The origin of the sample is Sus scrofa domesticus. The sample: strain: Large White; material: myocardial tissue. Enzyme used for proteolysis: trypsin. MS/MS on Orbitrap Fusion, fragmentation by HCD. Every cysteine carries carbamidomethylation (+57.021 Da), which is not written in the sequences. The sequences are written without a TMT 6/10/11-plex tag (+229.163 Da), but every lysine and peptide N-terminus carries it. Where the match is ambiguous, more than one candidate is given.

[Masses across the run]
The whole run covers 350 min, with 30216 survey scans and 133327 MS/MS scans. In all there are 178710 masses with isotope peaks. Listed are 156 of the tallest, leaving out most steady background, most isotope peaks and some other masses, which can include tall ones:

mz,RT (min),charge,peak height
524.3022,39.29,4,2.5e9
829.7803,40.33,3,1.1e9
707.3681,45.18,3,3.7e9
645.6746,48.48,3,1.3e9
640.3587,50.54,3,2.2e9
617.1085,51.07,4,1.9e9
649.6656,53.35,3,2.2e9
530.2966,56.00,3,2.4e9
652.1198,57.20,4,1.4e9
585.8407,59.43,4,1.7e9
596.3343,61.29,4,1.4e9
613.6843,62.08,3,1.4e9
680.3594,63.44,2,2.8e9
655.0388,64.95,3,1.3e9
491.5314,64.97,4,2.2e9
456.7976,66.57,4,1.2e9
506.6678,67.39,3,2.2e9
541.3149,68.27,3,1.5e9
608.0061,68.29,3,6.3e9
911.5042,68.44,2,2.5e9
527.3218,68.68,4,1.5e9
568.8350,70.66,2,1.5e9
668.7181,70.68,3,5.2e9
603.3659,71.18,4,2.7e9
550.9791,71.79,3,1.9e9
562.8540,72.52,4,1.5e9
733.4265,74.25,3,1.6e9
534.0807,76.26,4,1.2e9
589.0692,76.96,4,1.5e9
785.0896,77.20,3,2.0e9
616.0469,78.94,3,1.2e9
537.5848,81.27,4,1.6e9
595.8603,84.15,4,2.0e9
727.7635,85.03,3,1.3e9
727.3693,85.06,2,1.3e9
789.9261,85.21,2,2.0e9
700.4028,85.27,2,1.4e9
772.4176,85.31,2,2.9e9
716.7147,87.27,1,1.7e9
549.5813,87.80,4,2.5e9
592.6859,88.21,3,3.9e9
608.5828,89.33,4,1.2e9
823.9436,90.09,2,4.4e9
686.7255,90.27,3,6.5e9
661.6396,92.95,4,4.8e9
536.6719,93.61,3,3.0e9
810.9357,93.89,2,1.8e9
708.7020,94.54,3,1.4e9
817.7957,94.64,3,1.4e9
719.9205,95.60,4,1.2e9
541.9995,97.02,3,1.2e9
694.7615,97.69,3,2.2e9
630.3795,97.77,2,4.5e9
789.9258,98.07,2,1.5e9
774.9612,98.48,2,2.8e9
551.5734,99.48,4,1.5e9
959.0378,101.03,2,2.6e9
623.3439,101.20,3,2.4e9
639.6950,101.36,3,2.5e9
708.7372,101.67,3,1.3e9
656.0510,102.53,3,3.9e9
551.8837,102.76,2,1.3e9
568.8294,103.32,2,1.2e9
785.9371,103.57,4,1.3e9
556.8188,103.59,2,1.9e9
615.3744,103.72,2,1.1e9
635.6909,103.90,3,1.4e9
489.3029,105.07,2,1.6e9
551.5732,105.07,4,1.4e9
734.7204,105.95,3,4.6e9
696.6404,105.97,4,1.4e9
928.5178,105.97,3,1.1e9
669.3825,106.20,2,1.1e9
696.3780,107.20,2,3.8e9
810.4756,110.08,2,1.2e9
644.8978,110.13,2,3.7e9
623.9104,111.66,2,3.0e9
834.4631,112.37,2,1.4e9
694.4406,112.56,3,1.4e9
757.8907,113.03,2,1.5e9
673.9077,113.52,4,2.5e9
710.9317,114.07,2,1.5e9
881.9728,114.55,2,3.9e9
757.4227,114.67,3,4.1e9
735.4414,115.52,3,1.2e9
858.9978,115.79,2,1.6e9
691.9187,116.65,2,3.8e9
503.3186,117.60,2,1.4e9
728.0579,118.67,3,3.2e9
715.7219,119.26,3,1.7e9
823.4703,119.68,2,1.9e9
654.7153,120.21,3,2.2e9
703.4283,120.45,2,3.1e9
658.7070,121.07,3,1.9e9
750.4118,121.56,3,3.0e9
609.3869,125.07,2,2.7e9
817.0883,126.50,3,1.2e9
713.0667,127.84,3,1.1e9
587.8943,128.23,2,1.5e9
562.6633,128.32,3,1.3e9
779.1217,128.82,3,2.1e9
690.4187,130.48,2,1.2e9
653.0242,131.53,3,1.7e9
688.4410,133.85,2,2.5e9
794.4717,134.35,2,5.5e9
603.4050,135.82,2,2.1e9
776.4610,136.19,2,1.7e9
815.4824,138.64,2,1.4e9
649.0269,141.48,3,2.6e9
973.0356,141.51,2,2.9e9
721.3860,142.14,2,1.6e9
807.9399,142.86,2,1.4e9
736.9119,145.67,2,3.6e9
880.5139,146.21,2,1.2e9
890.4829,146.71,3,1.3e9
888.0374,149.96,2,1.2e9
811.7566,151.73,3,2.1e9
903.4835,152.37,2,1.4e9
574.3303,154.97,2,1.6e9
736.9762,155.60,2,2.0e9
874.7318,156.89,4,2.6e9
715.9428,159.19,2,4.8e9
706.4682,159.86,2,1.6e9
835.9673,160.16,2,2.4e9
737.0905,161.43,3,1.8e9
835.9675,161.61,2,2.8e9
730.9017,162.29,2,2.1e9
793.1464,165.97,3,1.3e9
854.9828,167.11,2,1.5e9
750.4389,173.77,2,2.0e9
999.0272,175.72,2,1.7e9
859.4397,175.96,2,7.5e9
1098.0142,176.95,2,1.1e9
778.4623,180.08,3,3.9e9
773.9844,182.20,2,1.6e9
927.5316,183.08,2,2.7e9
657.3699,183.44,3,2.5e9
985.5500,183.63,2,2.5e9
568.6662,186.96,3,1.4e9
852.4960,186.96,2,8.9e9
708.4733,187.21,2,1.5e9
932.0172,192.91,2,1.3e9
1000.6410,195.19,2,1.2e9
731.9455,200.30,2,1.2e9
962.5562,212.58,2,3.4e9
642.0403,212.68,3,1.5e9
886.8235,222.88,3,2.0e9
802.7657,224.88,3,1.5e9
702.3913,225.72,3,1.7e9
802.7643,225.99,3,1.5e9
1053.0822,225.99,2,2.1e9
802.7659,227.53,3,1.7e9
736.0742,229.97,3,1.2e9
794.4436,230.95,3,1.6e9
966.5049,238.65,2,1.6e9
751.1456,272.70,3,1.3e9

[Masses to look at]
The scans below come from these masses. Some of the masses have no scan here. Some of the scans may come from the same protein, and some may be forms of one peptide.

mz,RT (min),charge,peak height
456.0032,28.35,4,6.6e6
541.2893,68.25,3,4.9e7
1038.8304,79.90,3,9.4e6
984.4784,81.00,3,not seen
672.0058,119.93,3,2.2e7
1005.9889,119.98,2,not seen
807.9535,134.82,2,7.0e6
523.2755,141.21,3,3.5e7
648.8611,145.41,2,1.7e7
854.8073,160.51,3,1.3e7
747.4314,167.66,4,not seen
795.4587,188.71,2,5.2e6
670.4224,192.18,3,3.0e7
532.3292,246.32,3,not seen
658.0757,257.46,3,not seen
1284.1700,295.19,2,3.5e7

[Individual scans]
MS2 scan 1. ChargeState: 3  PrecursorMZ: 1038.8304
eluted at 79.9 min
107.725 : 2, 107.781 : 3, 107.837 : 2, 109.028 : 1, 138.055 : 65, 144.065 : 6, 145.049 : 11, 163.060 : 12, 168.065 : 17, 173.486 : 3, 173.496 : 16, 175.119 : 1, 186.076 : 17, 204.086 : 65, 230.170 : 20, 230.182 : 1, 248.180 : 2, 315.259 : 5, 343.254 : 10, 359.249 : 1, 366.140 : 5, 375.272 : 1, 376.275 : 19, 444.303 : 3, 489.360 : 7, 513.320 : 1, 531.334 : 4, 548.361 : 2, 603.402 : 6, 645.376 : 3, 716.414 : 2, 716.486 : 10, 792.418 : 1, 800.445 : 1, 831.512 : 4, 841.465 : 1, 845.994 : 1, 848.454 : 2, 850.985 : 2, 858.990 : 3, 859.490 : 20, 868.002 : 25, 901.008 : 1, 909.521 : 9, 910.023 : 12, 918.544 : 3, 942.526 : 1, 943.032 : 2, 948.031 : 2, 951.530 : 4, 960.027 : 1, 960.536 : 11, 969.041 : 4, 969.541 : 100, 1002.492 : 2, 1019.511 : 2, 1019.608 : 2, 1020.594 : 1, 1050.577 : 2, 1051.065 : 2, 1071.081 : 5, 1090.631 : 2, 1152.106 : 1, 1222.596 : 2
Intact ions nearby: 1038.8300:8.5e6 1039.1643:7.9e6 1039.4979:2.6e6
Sequences that fit:
1) ITSN[+1378.4757]ATSDLNIK at M+1 - 0.90
Protein: Beta-sarcoglycan (SGCB, B0FMQ4)
Identified fragments: 138.06: ox HexNAc fragment; 144.07: ox HexNAc fragment; 168.07: ox HexNAc-2H2O; 186.08: ox HexNAc-H2O; 204.09: ox HexNAc; 230.17: whole tag; 315.26: a(1)+; 343.25: b(1)+; 359.25: y(1)-NH3+; 366.14: ox HexHexNAc; 376.28: y(1)+; 444.30: b(2)+; 489.36: y(2)+; 513.32: b(3)-H2O+; 531.33: b(3)+; 603.40: y(3)+; 645.38: b(4)+; 716.41: b(5)+; 716.49: y(4)+; 831.51: y(5)+; 868.00: Y0++; 918.54: y(6)+; 969.54: Y1++; 1002.49: b(8)-NH3+; 1019.51: b(8)+; 1071.08: Y2++; 1090.63: y(8)+; 1152.11: Y3++

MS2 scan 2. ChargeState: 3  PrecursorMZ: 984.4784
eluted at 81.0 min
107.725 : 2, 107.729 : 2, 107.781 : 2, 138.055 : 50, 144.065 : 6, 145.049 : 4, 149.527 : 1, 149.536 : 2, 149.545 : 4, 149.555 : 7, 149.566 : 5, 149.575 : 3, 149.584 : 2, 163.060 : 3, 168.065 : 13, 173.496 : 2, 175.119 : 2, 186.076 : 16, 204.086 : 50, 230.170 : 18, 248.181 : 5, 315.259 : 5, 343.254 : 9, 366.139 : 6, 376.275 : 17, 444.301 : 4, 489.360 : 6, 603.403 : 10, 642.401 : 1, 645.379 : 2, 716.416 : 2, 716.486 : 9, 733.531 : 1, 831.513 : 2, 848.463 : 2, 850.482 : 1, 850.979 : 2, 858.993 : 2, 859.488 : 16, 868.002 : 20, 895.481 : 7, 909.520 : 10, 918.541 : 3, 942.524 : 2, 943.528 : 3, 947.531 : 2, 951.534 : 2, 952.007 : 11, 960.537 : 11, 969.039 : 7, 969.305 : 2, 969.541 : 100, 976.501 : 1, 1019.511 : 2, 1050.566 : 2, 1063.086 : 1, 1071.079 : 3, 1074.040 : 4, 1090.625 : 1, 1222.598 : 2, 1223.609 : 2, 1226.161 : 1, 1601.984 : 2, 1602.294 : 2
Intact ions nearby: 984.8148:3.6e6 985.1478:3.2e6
Sequences that fit:
1) ITSN[+1216.4229]ATSDLNIK - 0.90
Protein: Beta-sarcoglycan (SGCB, B0FMQ4)
Identified fragments: 138.06: ox HexNAc fragment; 144.07: ox HexNAc fragment; 168.07: ox HexNAc-2H2O; 186.08: ox HexNAc-H2O; 204.09: ox HexNAc; 230.17: whole tag; 315.26: a(1)+; 343.25: b(1)+; 366.14: ox HexHexNAc; 376.28: y(1)+; 444.30: b(2)+; 489.36: y(2)+; 603.40: y(3)+; 645.38: b(4)+; 716.42: b(5)+; 716.49: y(4)+; 831.51: y(5)+; 868.00: Y0++; 918.54: y(6)+; 969.54: Y1++; 1019.51: b(8)+; 1071.08: Y2++; 1090.63: y(8)+

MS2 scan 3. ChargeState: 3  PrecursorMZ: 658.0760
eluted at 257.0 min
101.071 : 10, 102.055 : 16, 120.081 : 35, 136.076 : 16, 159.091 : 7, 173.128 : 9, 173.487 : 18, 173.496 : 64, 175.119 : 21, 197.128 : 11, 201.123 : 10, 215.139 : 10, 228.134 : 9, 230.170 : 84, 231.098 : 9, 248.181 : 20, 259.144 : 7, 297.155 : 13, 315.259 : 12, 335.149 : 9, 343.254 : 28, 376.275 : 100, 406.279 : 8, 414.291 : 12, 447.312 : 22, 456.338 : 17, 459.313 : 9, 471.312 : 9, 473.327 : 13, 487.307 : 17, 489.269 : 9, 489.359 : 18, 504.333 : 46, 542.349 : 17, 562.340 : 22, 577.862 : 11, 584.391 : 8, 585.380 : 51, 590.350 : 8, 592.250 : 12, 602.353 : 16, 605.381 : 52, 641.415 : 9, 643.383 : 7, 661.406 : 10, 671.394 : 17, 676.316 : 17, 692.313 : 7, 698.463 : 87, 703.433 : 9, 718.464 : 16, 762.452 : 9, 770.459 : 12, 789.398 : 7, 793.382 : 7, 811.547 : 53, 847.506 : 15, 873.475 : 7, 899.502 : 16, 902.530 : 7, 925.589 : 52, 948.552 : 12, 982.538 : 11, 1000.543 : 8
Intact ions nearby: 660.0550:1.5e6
Sequences that fit:
1) IIELLNVTELTQK - 0.99
Protein: Signal transducer and activator of transcription 1 (STAT1, Q764M5)
Identified fragments: 101.07: immonium Q; 102.06: immonium E; 173.13: internal VT-CO; 197.13: internal LT-H2O; 201.12: internal VT; 215.14: internal LT; 228.13: internal LN; 230.17: whole tag; 231.10: internal TE; 315.26: a(1)+; 343.25: b(1)+; 376.28: y(1)+; 456.34: b(2)+; 487.31: y(2)-NH3+; 504.33: y(2)+; 585.38: b(3)+; 605.38: y(3)+; 698.46: b(4)+; 718.46: y(4)+; 811.55: b(5)+; 847.51: y(5)+; 925.59: b(6)+; 948.55: y(6)+

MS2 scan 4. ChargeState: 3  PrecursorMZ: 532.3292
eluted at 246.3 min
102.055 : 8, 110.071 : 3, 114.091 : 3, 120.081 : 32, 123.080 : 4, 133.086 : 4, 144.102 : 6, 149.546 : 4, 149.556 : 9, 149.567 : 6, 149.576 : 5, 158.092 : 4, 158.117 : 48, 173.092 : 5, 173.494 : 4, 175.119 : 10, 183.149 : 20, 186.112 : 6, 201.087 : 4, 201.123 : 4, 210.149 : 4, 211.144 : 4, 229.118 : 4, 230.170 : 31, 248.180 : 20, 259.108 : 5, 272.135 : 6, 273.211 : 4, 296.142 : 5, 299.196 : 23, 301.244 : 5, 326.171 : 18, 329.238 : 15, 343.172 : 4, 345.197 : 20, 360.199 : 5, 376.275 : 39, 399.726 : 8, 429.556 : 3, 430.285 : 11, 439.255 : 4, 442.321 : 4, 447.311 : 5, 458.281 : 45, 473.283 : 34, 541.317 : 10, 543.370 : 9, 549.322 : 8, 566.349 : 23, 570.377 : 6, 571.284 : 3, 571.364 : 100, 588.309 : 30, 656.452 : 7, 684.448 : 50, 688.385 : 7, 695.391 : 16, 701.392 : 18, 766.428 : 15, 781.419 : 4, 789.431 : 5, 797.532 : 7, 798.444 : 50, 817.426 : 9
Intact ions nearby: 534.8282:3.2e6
Sequences that fit:
1) DILILPLDLANR - 0.99
Protein: Dehydrogenase/reductase 7 (DHRS7, A0A8D0SZ12)
Identified fragments: 158.09: y(1)-NH3+; 175.12: y(1)+; 183.15: internal LP-CO; 201.12: internal LD-CO; 211.14: internal LP; 229.12: internal LD; 230.17: whole tag; 272.14: y(2)-NH3+; 326.17: internal PLD; 343.17: y(3)-NH3+; 345.20: b(1)+; 360.20: y(3)+; 399.73: y(7)++; 430.29: a(2)+; 439.26: internal LPLD; 458.28: b(2)+; 473.28: y(4)+; 543.37: a(3)+; 571.28: y(5)-NH3+; 571.36: b(3)+; 588.31: y(5)+; 656.45: a(4)+; 684.45: b(4)+; 701.39: y(6)+; 781.42: y(7)-NH3+; 797.53: b(5)+; 798.44: y(7)+

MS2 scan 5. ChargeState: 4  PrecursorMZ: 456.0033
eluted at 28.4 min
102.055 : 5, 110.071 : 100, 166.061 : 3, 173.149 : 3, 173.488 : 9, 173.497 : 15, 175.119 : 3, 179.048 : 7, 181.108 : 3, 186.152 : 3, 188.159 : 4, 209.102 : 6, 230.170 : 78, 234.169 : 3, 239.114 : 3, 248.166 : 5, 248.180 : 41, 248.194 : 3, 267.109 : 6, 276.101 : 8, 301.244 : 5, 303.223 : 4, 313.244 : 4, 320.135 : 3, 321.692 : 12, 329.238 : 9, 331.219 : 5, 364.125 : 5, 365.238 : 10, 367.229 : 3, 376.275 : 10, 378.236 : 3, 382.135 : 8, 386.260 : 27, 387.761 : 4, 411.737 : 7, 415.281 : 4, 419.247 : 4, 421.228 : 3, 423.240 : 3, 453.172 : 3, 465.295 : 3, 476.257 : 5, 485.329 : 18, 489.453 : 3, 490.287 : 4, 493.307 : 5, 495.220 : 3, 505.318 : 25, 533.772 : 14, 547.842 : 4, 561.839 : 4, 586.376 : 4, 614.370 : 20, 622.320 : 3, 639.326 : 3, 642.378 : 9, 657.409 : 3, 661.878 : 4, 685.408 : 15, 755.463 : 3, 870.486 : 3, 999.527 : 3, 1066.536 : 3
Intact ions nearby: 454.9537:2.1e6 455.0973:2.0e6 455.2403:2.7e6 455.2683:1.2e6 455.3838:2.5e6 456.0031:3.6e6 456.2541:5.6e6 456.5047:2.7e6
Sequences that fit:
1) VGVEAHEDIHKE - 0.99
Protein: Protein S100 (S100A8, C3S7K5)
Identified fragments: 102.06: immonium E; 110.07: immonium H; 181.11: internal AH-CO; 209.10: internal AH; 230.17: whole tag; 239.11: internal HE-CO; 267.11: internal HE; 301.24: a(1)+; 321.69: y(3)++; 329.24: b(1)+; 364.13: internal HED-H2O; 378.24: y(4)++; 382.14: internal HED; 386.26: b(2)+; 411.74: b(6)++; 453.17: internal AHED; 476.26: b(7)++; 485.33: b(3)+; 495.22: internal HEDI; 505.32: y(2)+; 533.77: b(8)++; 586.38: a(4)+; 614.37: b(4)+; 642.38: y(3)+; 657.41: a(5)+; 685.41: b(5)+; 755.46: y(4)+; 870.49: y(5)+; 999.53: y(6)+; 1066.54: b(8)+

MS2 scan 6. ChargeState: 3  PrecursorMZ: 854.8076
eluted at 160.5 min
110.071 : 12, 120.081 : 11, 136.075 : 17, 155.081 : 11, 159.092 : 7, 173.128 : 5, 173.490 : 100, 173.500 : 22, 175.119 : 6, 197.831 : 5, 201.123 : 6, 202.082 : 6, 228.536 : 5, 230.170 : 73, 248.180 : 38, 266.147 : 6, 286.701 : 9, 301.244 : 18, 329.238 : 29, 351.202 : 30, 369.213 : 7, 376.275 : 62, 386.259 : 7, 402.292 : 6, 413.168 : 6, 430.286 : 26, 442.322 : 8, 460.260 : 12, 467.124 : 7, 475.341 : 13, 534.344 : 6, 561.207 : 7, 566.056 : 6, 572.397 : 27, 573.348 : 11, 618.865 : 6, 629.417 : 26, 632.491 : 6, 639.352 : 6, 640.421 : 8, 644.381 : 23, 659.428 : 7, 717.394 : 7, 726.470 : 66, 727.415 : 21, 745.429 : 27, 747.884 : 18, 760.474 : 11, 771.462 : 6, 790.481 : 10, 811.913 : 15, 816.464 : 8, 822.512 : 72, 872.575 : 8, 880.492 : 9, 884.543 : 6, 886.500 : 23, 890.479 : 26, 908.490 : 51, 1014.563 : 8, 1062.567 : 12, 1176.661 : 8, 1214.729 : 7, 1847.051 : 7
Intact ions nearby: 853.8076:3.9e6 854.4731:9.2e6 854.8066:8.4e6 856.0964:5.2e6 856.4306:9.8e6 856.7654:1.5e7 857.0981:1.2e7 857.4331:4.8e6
Sequences that fit:
1) TELATYPGITVSNVCPGPVK at M+1 - 0.99
Protein: Dehydrogenase/reductase 7 (DHRS7, A0A8D0SZ12)
Identified fragments: 136.08: immonium Y; 230.17: whole tag; 286.70: y(3)++; 351.20: internal PGPV; 369.21: internal PGIT; 376.28: y(1)+; 460.26: b(2)+; 475.34: y(2)+; 572.40: y(3)+; 573.35: b(3)+; 629.42: y(4)+; 644.38: b(4)+; 726.47: y(5)+; 727.42: b(5)-H2O+; 745.43: b(5)+; 880.49: a(6)+; 886.50: y(6)+; 890.48: b(6)-H2O+; 908.49: b(6)+; 1062.57: b(8)+

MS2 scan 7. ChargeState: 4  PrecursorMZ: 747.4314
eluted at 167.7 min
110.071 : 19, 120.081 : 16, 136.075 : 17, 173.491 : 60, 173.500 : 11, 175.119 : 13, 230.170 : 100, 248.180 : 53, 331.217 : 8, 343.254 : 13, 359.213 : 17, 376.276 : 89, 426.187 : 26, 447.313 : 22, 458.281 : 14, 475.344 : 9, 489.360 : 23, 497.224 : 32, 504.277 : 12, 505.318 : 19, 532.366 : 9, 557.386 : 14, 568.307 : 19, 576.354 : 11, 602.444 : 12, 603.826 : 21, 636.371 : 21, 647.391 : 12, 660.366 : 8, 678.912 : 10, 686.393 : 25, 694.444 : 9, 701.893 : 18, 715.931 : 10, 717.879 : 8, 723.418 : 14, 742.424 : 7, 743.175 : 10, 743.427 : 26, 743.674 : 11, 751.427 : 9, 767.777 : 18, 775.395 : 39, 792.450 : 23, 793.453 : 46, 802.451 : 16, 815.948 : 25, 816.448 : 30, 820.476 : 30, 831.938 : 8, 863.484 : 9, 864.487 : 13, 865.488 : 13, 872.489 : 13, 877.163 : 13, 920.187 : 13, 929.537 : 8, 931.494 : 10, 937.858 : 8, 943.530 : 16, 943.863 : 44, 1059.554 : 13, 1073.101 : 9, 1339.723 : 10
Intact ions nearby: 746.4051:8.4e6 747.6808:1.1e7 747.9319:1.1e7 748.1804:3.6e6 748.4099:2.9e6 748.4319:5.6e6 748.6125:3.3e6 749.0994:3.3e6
Sequences that fit:
1) EVLDKNNMVELLGPRPFAEK - 0.99
Protein: AAA+ ATPase domain-containing protein (A0A8D1IIK5)
Identified fragments: 120.08: immonium F; 230.17: whole tag; 331.22: a(1)+; 359.21: b(1)+; 376.28: y(1)+; 458.28: b(2)+; 505.32: y(2)+; 576.35: y(3)+; 636.37: b(7)++; 678.91: y(10)++; 686.39: b(4)+; 701.89: b(8)++; 723.42: y(4)+; 742.42: b(9)-H2O++; 743.18: p-NH3++++; 743.43: p-NH3++++ 13C; 743.67: p-NH3++++ 13C2; 751.43: b(9)++; 767.78: y(16)+++; 815.95: b(10)++; 816.45: b(10)++ 13C; 820.48: y(5)+; 863.48: b(11)-H2O++; 872.49: b(11)++

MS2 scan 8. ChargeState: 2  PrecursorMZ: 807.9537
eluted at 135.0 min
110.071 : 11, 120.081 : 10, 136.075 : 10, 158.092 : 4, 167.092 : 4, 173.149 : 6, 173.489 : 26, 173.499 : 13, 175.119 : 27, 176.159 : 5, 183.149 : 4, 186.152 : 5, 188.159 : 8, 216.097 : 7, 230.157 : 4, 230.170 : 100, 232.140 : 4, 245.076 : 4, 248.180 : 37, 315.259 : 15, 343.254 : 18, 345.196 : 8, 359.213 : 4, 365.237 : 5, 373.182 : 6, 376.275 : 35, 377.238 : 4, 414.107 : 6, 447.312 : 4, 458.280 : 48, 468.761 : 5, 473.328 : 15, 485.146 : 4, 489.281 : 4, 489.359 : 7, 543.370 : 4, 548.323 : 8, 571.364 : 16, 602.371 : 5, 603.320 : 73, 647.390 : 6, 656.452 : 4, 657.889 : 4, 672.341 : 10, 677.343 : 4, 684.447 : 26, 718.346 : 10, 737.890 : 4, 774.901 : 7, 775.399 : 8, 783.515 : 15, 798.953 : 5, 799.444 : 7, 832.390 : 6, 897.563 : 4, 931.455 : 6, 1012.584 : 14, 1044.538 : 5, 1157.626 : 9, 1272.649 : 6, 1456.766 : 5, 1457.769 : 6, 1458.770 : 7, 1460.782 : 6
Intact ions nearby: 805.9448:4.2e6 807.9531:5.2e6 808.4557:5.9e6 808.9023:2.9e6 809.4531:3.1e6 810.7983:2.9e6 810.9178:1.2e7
Sequences that fit:
1) IDILVNN[+0.9840]GGVSQR - 0.99
Protein: Dehydrogenase/reductase 7 (DHRS7, A0A8D0SZ12)
Identified fragments: 158.09: y(1)-NH3+; 175.12: y(1)+; 216.10: internal SQ; 230.17: whole tag; 315.26: a(1)+; 343.25: b(1)+; 373.18: y(3)-NH3+; 458.28: b(2)+; 489.28: y(4)+; 543.37: a(3)+; 571.36: b(3)+; 603.32: y(6)+; 656.45: a(4)+; 684.45: b(4)+; 718.35: y(7)+; 783.52: b(5)+; 798.95: p-H2O++; 799.44: p-NH3++; 832.39: y(8)+; 897.56: b(6)+; 931.46: y(9)+; 1012.58: b(7)+; 1044.54: y(10)+; 1157.63: y(11)+; 1272.65: y(12)+

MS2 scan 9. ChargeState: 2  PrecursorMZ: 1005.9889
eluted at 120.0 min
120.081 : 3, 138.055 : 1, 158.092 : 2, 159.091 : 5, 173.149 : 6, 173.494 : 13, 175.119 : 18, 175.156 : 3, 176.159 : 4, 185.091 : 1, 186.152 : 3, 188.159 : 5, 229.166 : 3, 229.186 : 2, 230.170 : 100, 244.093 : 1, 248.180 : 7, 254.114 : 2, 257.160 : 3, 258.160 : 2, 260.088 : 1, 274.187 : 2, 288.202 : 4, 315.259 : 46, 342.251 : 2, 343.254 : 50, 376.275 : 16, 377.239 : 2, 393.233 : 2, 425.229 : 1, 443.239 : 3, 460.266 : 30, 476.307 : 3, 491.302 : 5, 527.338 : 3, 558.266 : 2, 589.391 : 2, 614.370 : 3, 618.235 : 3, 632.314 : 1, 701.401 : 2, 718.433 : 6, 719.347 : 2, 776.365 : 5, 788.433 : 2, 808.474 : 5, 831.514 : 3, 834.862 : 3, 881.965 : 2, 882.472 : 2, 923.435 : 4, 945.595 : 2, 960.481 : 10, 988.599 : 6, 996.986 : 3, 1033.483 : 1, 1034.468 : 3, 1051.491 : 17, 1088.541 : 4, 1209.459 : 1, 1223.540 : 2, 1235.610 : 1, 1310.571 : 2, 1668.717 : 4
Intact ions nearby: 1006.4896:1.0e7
Sequences that fit:
1) LPSSSSGDQFGSGDWVR - 0.99
Protein: Beta-sarcoglycan (SGCB, B0FMQ4)
Identified fragments: 120.08: immonium F; 158.09: y(1)-NH3+; 159.09: immonium W; 175.12: y(1)+; 185.09: internal PS; 230.17: whole tag; 244.09: internal DQ; 257.16: y(2)-NH3+; 260.09: internal SGD; 274.19: y(2)+; 315.26: a(1)+; 343.25: b(1)+; 443.24: y(3)-NH3+; 460.27: y(3)+; 527.34: b(3)+; 558.27: y(4)-NH3+; 614.37: b(4)+; 632.31: y(5)+; 701.40: b(5)+; 719.35: y(6)+; 776.37: y(7)+; 788.43: b(6)+; 834.86: y(16)++; 923.44: y(8)+; 960.48: b(8)+; 996.99: p-H2O++; 1033.48: y(9)-H2O+; 1034.47: y(9)-NH3+; 1051.49: y(9)+; 1088.54: b(9)+; 1223.54: y(11)+; 1235.61: b(10)+; 1310.57: y(12)+; 1668.72: y(16)+

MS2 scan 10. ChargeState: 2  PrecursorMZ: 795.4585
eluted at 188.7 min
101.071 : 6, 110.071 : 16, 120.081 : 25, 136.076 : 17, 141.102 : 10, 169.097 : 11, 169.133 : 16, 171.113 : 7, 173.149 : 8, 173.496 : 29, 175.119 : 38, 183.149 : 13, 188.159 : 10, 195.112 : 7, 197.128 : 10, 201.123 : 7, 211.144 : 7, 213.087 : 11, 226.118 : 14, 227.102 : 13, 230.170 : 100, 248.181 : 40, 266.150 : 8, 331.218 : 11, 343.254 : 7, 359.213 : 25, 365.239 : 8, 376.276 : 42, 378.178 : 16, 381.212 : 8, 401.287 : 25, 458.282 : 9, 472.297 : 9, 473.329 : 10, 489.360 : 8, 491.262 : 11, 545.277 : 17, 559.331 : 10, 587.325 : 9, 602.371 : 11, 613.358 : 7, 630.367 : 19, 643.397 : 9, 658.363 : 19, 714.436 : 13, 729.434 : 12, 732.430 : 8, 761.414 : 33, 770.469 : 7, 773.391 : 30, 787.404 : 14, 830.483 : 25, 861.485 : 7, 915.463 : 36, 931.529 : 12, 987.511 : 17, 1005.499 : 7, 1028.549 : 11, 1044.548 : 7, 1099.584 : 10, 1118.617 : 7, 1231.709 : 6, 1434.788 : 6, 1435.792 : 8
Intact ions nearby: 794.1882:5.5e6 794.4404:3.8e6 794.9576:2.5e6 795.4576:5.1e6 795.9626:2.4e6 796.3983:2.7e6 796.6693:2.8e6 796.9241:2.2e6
Sequences that fit:
1) ELSAVTFPDIIR - 0.99
Protein: Signal transducer and activator of transcription 1 (STAT1, Q764M5)
Identified fragments: 120.08: immonium F; 175.12: y(1)+; 230.17: whole tag; 331.22: a(1)+; 359.21: b(1)+; 401.29: y(3)+; 472.30: b(2)+; 559.33: b(3)+; 602.37: a(4)+; 630.37: b(4)+; 729.43: b(5)+; 830.48: b(6)+; 861.49: y(7)+; 1118.62: y(10)+; 1231.71: y(11)+

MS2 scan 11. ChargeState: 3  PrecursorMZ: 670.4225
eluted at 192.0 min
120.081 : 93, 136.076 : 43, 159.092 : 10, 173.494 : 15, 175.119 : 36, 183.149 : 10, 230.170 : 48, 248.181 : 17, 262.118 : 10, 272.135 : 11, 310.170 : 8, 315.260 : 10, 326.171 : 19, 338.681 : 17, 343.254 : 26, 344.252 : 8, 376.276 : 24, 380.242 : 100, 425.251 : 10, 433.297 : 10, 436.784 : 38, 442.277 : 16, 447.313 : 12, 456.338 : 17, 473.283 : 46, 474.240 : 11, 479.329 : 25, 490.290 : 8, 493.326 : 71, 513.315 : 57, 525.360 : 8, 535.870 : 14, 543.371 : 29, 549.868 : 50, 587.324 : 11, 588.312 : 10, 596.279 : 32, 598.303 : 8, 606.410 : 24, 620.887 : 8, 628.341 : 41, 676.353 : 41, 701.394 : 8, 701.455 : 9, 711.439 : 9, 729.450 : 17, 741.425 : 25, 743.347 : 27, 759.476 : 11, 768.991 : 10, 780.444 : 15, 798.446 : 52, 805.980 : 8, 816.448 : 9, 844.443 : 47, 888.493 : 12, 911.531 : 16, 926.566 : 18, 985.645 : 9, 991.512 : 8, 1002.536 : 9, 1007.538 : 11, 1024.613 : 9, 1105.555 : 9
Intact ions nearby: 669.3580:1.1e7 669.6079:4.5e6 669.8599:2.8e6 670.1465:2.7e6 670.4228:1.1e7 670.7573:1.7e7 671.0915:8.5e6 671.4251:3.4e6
Against scan 4, this peptide measures about 414.28 Da heavier. Recurring here: that scan's y(1)+, y(4)+, y(5)+, y(6)+ and y(7)+. Shifted by that mass: scan 4's b(1)+ to 759.48 (b(3)+ here), b(3)+ to 985.65 (b(5)+ here).
Sequences that fit:
1) GKDILILPLDLANR - 0.99
Protein: Dehydrogenase/reductase 7 (DHRS7, A0A8D0SZ12)
Identified fragments: 175.12: y(1)+; 230.17: whole tag; 272.14: y(2)-NH3+; 326.17: internal PLD; 380.24: b(3)++; 436.78: b(4)++; 473.28: y(4)+; 493.33: b(5)++; 549.87: b(6)++; 588.31: y(5)+; 606.41: b(7)++; 701.39: y(6)+; 759.48: b(3)+; 768.99: b(10)++; 780.44: y(7)-H2O+; 798.45: y(7)+; 911.53: y(8)+; 985.65: b(5)+; 1024.61: y(9)+

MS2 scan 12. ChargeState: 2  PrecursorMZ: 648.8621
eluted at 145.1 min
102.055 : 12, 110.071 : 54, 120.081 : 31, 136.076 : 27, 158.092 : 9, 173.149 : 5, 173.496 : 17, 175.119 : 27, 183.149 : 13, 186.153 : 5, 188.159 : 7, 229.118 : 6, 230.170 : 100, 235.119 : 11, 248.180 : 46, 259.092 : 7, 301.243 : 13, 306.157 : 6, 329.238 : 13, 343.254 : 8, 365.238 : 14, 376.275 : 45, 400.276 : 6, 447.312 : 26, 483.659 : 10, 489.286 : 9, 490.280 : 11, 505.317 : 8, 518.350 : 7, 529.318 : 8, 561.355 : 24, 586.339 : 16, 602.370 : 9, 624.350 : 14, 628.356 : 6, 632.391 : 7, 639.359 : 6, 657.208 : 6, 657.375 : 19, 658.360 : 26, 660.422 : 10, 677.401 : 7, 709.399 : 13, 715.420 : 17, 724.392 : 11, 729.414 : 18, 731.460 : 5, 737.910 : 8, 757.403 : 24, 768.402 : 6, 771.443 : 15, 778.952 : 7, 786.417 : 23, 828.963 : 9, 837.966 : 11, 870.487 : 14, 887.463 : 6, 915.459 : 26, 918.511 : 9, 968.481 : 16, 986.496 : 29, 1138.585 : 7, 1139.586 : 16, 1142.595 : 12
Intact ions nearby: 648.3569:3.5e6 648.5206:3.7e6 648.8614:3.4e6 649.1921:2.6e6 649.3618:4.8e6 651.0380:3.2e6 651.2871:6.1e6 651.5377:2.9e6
Sequences that fit:
1) VAEEIFFGR - 0.99
Protein: AAA+ ATPase domain-containing protein (A0A8D1IIK5)
Identified fragments: 102.06: immonium E; 120.08: immonium F; 158.09: y(1)-NH3+; 175.12: y(1)+; 230.17: whole tag; 301.24: a(1)+; 329.24: b(1)+; 400.28: b(2)+; 529.32: b(3)+; 639.36: y(5)+; 658.36: b(4)+; 768.40: y(6)+; 771.44: b(5)+; 918.51: b(6)+; 968.48: y(8)+

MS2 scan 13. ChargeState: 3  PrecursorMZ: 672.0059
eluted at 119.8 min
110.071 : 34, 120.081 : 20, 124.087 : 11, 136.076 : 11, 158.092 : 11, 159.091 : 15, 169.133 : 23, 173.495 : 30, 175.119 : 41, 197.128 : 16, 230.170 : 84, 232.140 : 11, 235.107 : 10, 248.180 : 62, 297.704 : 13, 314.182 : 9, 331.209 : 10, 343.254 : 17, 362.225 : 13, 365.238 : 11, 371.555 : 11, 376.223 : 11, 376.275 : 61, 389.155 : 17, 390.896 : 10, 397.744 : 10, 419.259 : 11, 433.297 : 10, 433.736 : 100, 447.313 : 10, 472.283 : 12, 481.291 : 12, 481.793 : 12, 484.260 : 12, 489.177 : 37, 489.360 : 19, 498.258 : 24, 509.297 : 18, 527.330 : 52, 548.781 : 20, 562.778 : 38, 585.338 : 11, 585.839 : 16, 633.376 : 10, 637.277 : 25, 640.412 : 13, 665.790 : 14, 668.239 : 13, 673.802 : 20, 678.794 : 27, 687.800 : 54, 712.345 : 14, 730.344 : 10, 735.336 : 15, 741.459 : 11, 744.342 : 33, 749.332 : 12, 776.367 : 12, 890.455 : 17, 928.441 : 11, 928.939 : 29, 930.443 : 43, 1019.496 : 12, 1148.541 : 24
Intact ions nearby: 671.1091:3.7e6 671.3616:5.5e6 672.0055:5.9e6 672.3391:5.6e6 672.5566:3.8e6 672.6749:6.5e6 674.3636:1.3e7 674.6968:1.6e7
Sequences that fit: no peptide assigned

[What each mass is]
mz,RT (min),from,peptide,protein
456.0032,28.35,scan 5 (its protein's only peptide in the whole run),VGVEAHEDIHKE,S100A8 (rests on one peptide)
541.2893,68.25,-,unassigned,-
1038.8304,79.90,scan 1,ITSN[+1378.4757]ATSDLNIK at M+1,SGCB
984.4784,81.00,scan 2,ITSN[+1216.4229]ATSDLNIK,SGCB
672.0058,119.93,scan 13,unassigned,-
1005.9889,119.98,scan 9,LPSSSSGDQFGSGDWVR,SGCB
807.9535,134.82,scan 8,IDILVNN[+0.9840]GGVSQR,DHRS7
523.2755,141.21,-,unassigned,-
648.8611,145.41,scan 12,VAEEIFFGR,AAA+ ATPase domain-containing protein (A0A8D1IIK5)
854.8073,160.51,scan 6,TELATYPGITVSNVCPGPVK at M+1,DHRS7
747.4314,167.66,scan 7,EVLDKNNMVELLGPRPFAEK,AAA+ ATPase domain-containing protein (A0A8D1IIK5)
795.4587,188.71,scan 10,ELSAVTFPDIIR,STAT1
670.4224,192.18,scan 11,GKDILILPLDLANR,DHRS7
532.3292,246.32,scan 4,DILILPLDLANR,DHRS7
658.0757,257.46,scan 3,IIELLNVTELTQK,STAT1
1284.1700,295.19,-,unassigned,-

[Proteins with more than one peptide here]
- Scans 1, 2 and 9: 2 peptides of Beta-sarcoglycan (SGCB, B0FMQ4). These scans cover residues 209-220 and 269-285 of its 319 residues.
- Scans 3 and 10: 2 peptides of Signal transducer and activator of transcription 1 (STAT1, Q764M5). These scans cover residues 217-229 and 638-649 of its 753 residues.
- Scans 4, 6, 8 and 11: 4 peptides of Dehydrogenase/reductase 7 (DHRS7, A0A8D0SZ12). These scans cover residues 102-115, 132-144 and 219-238 of its 355 residues.
- Scans 7 and 12: 2 peptides of AAA+ ATPase domain-containing protein (A0A8D1IIK5). These scans cover residues 634-642 and 735-754 of its 806 residues.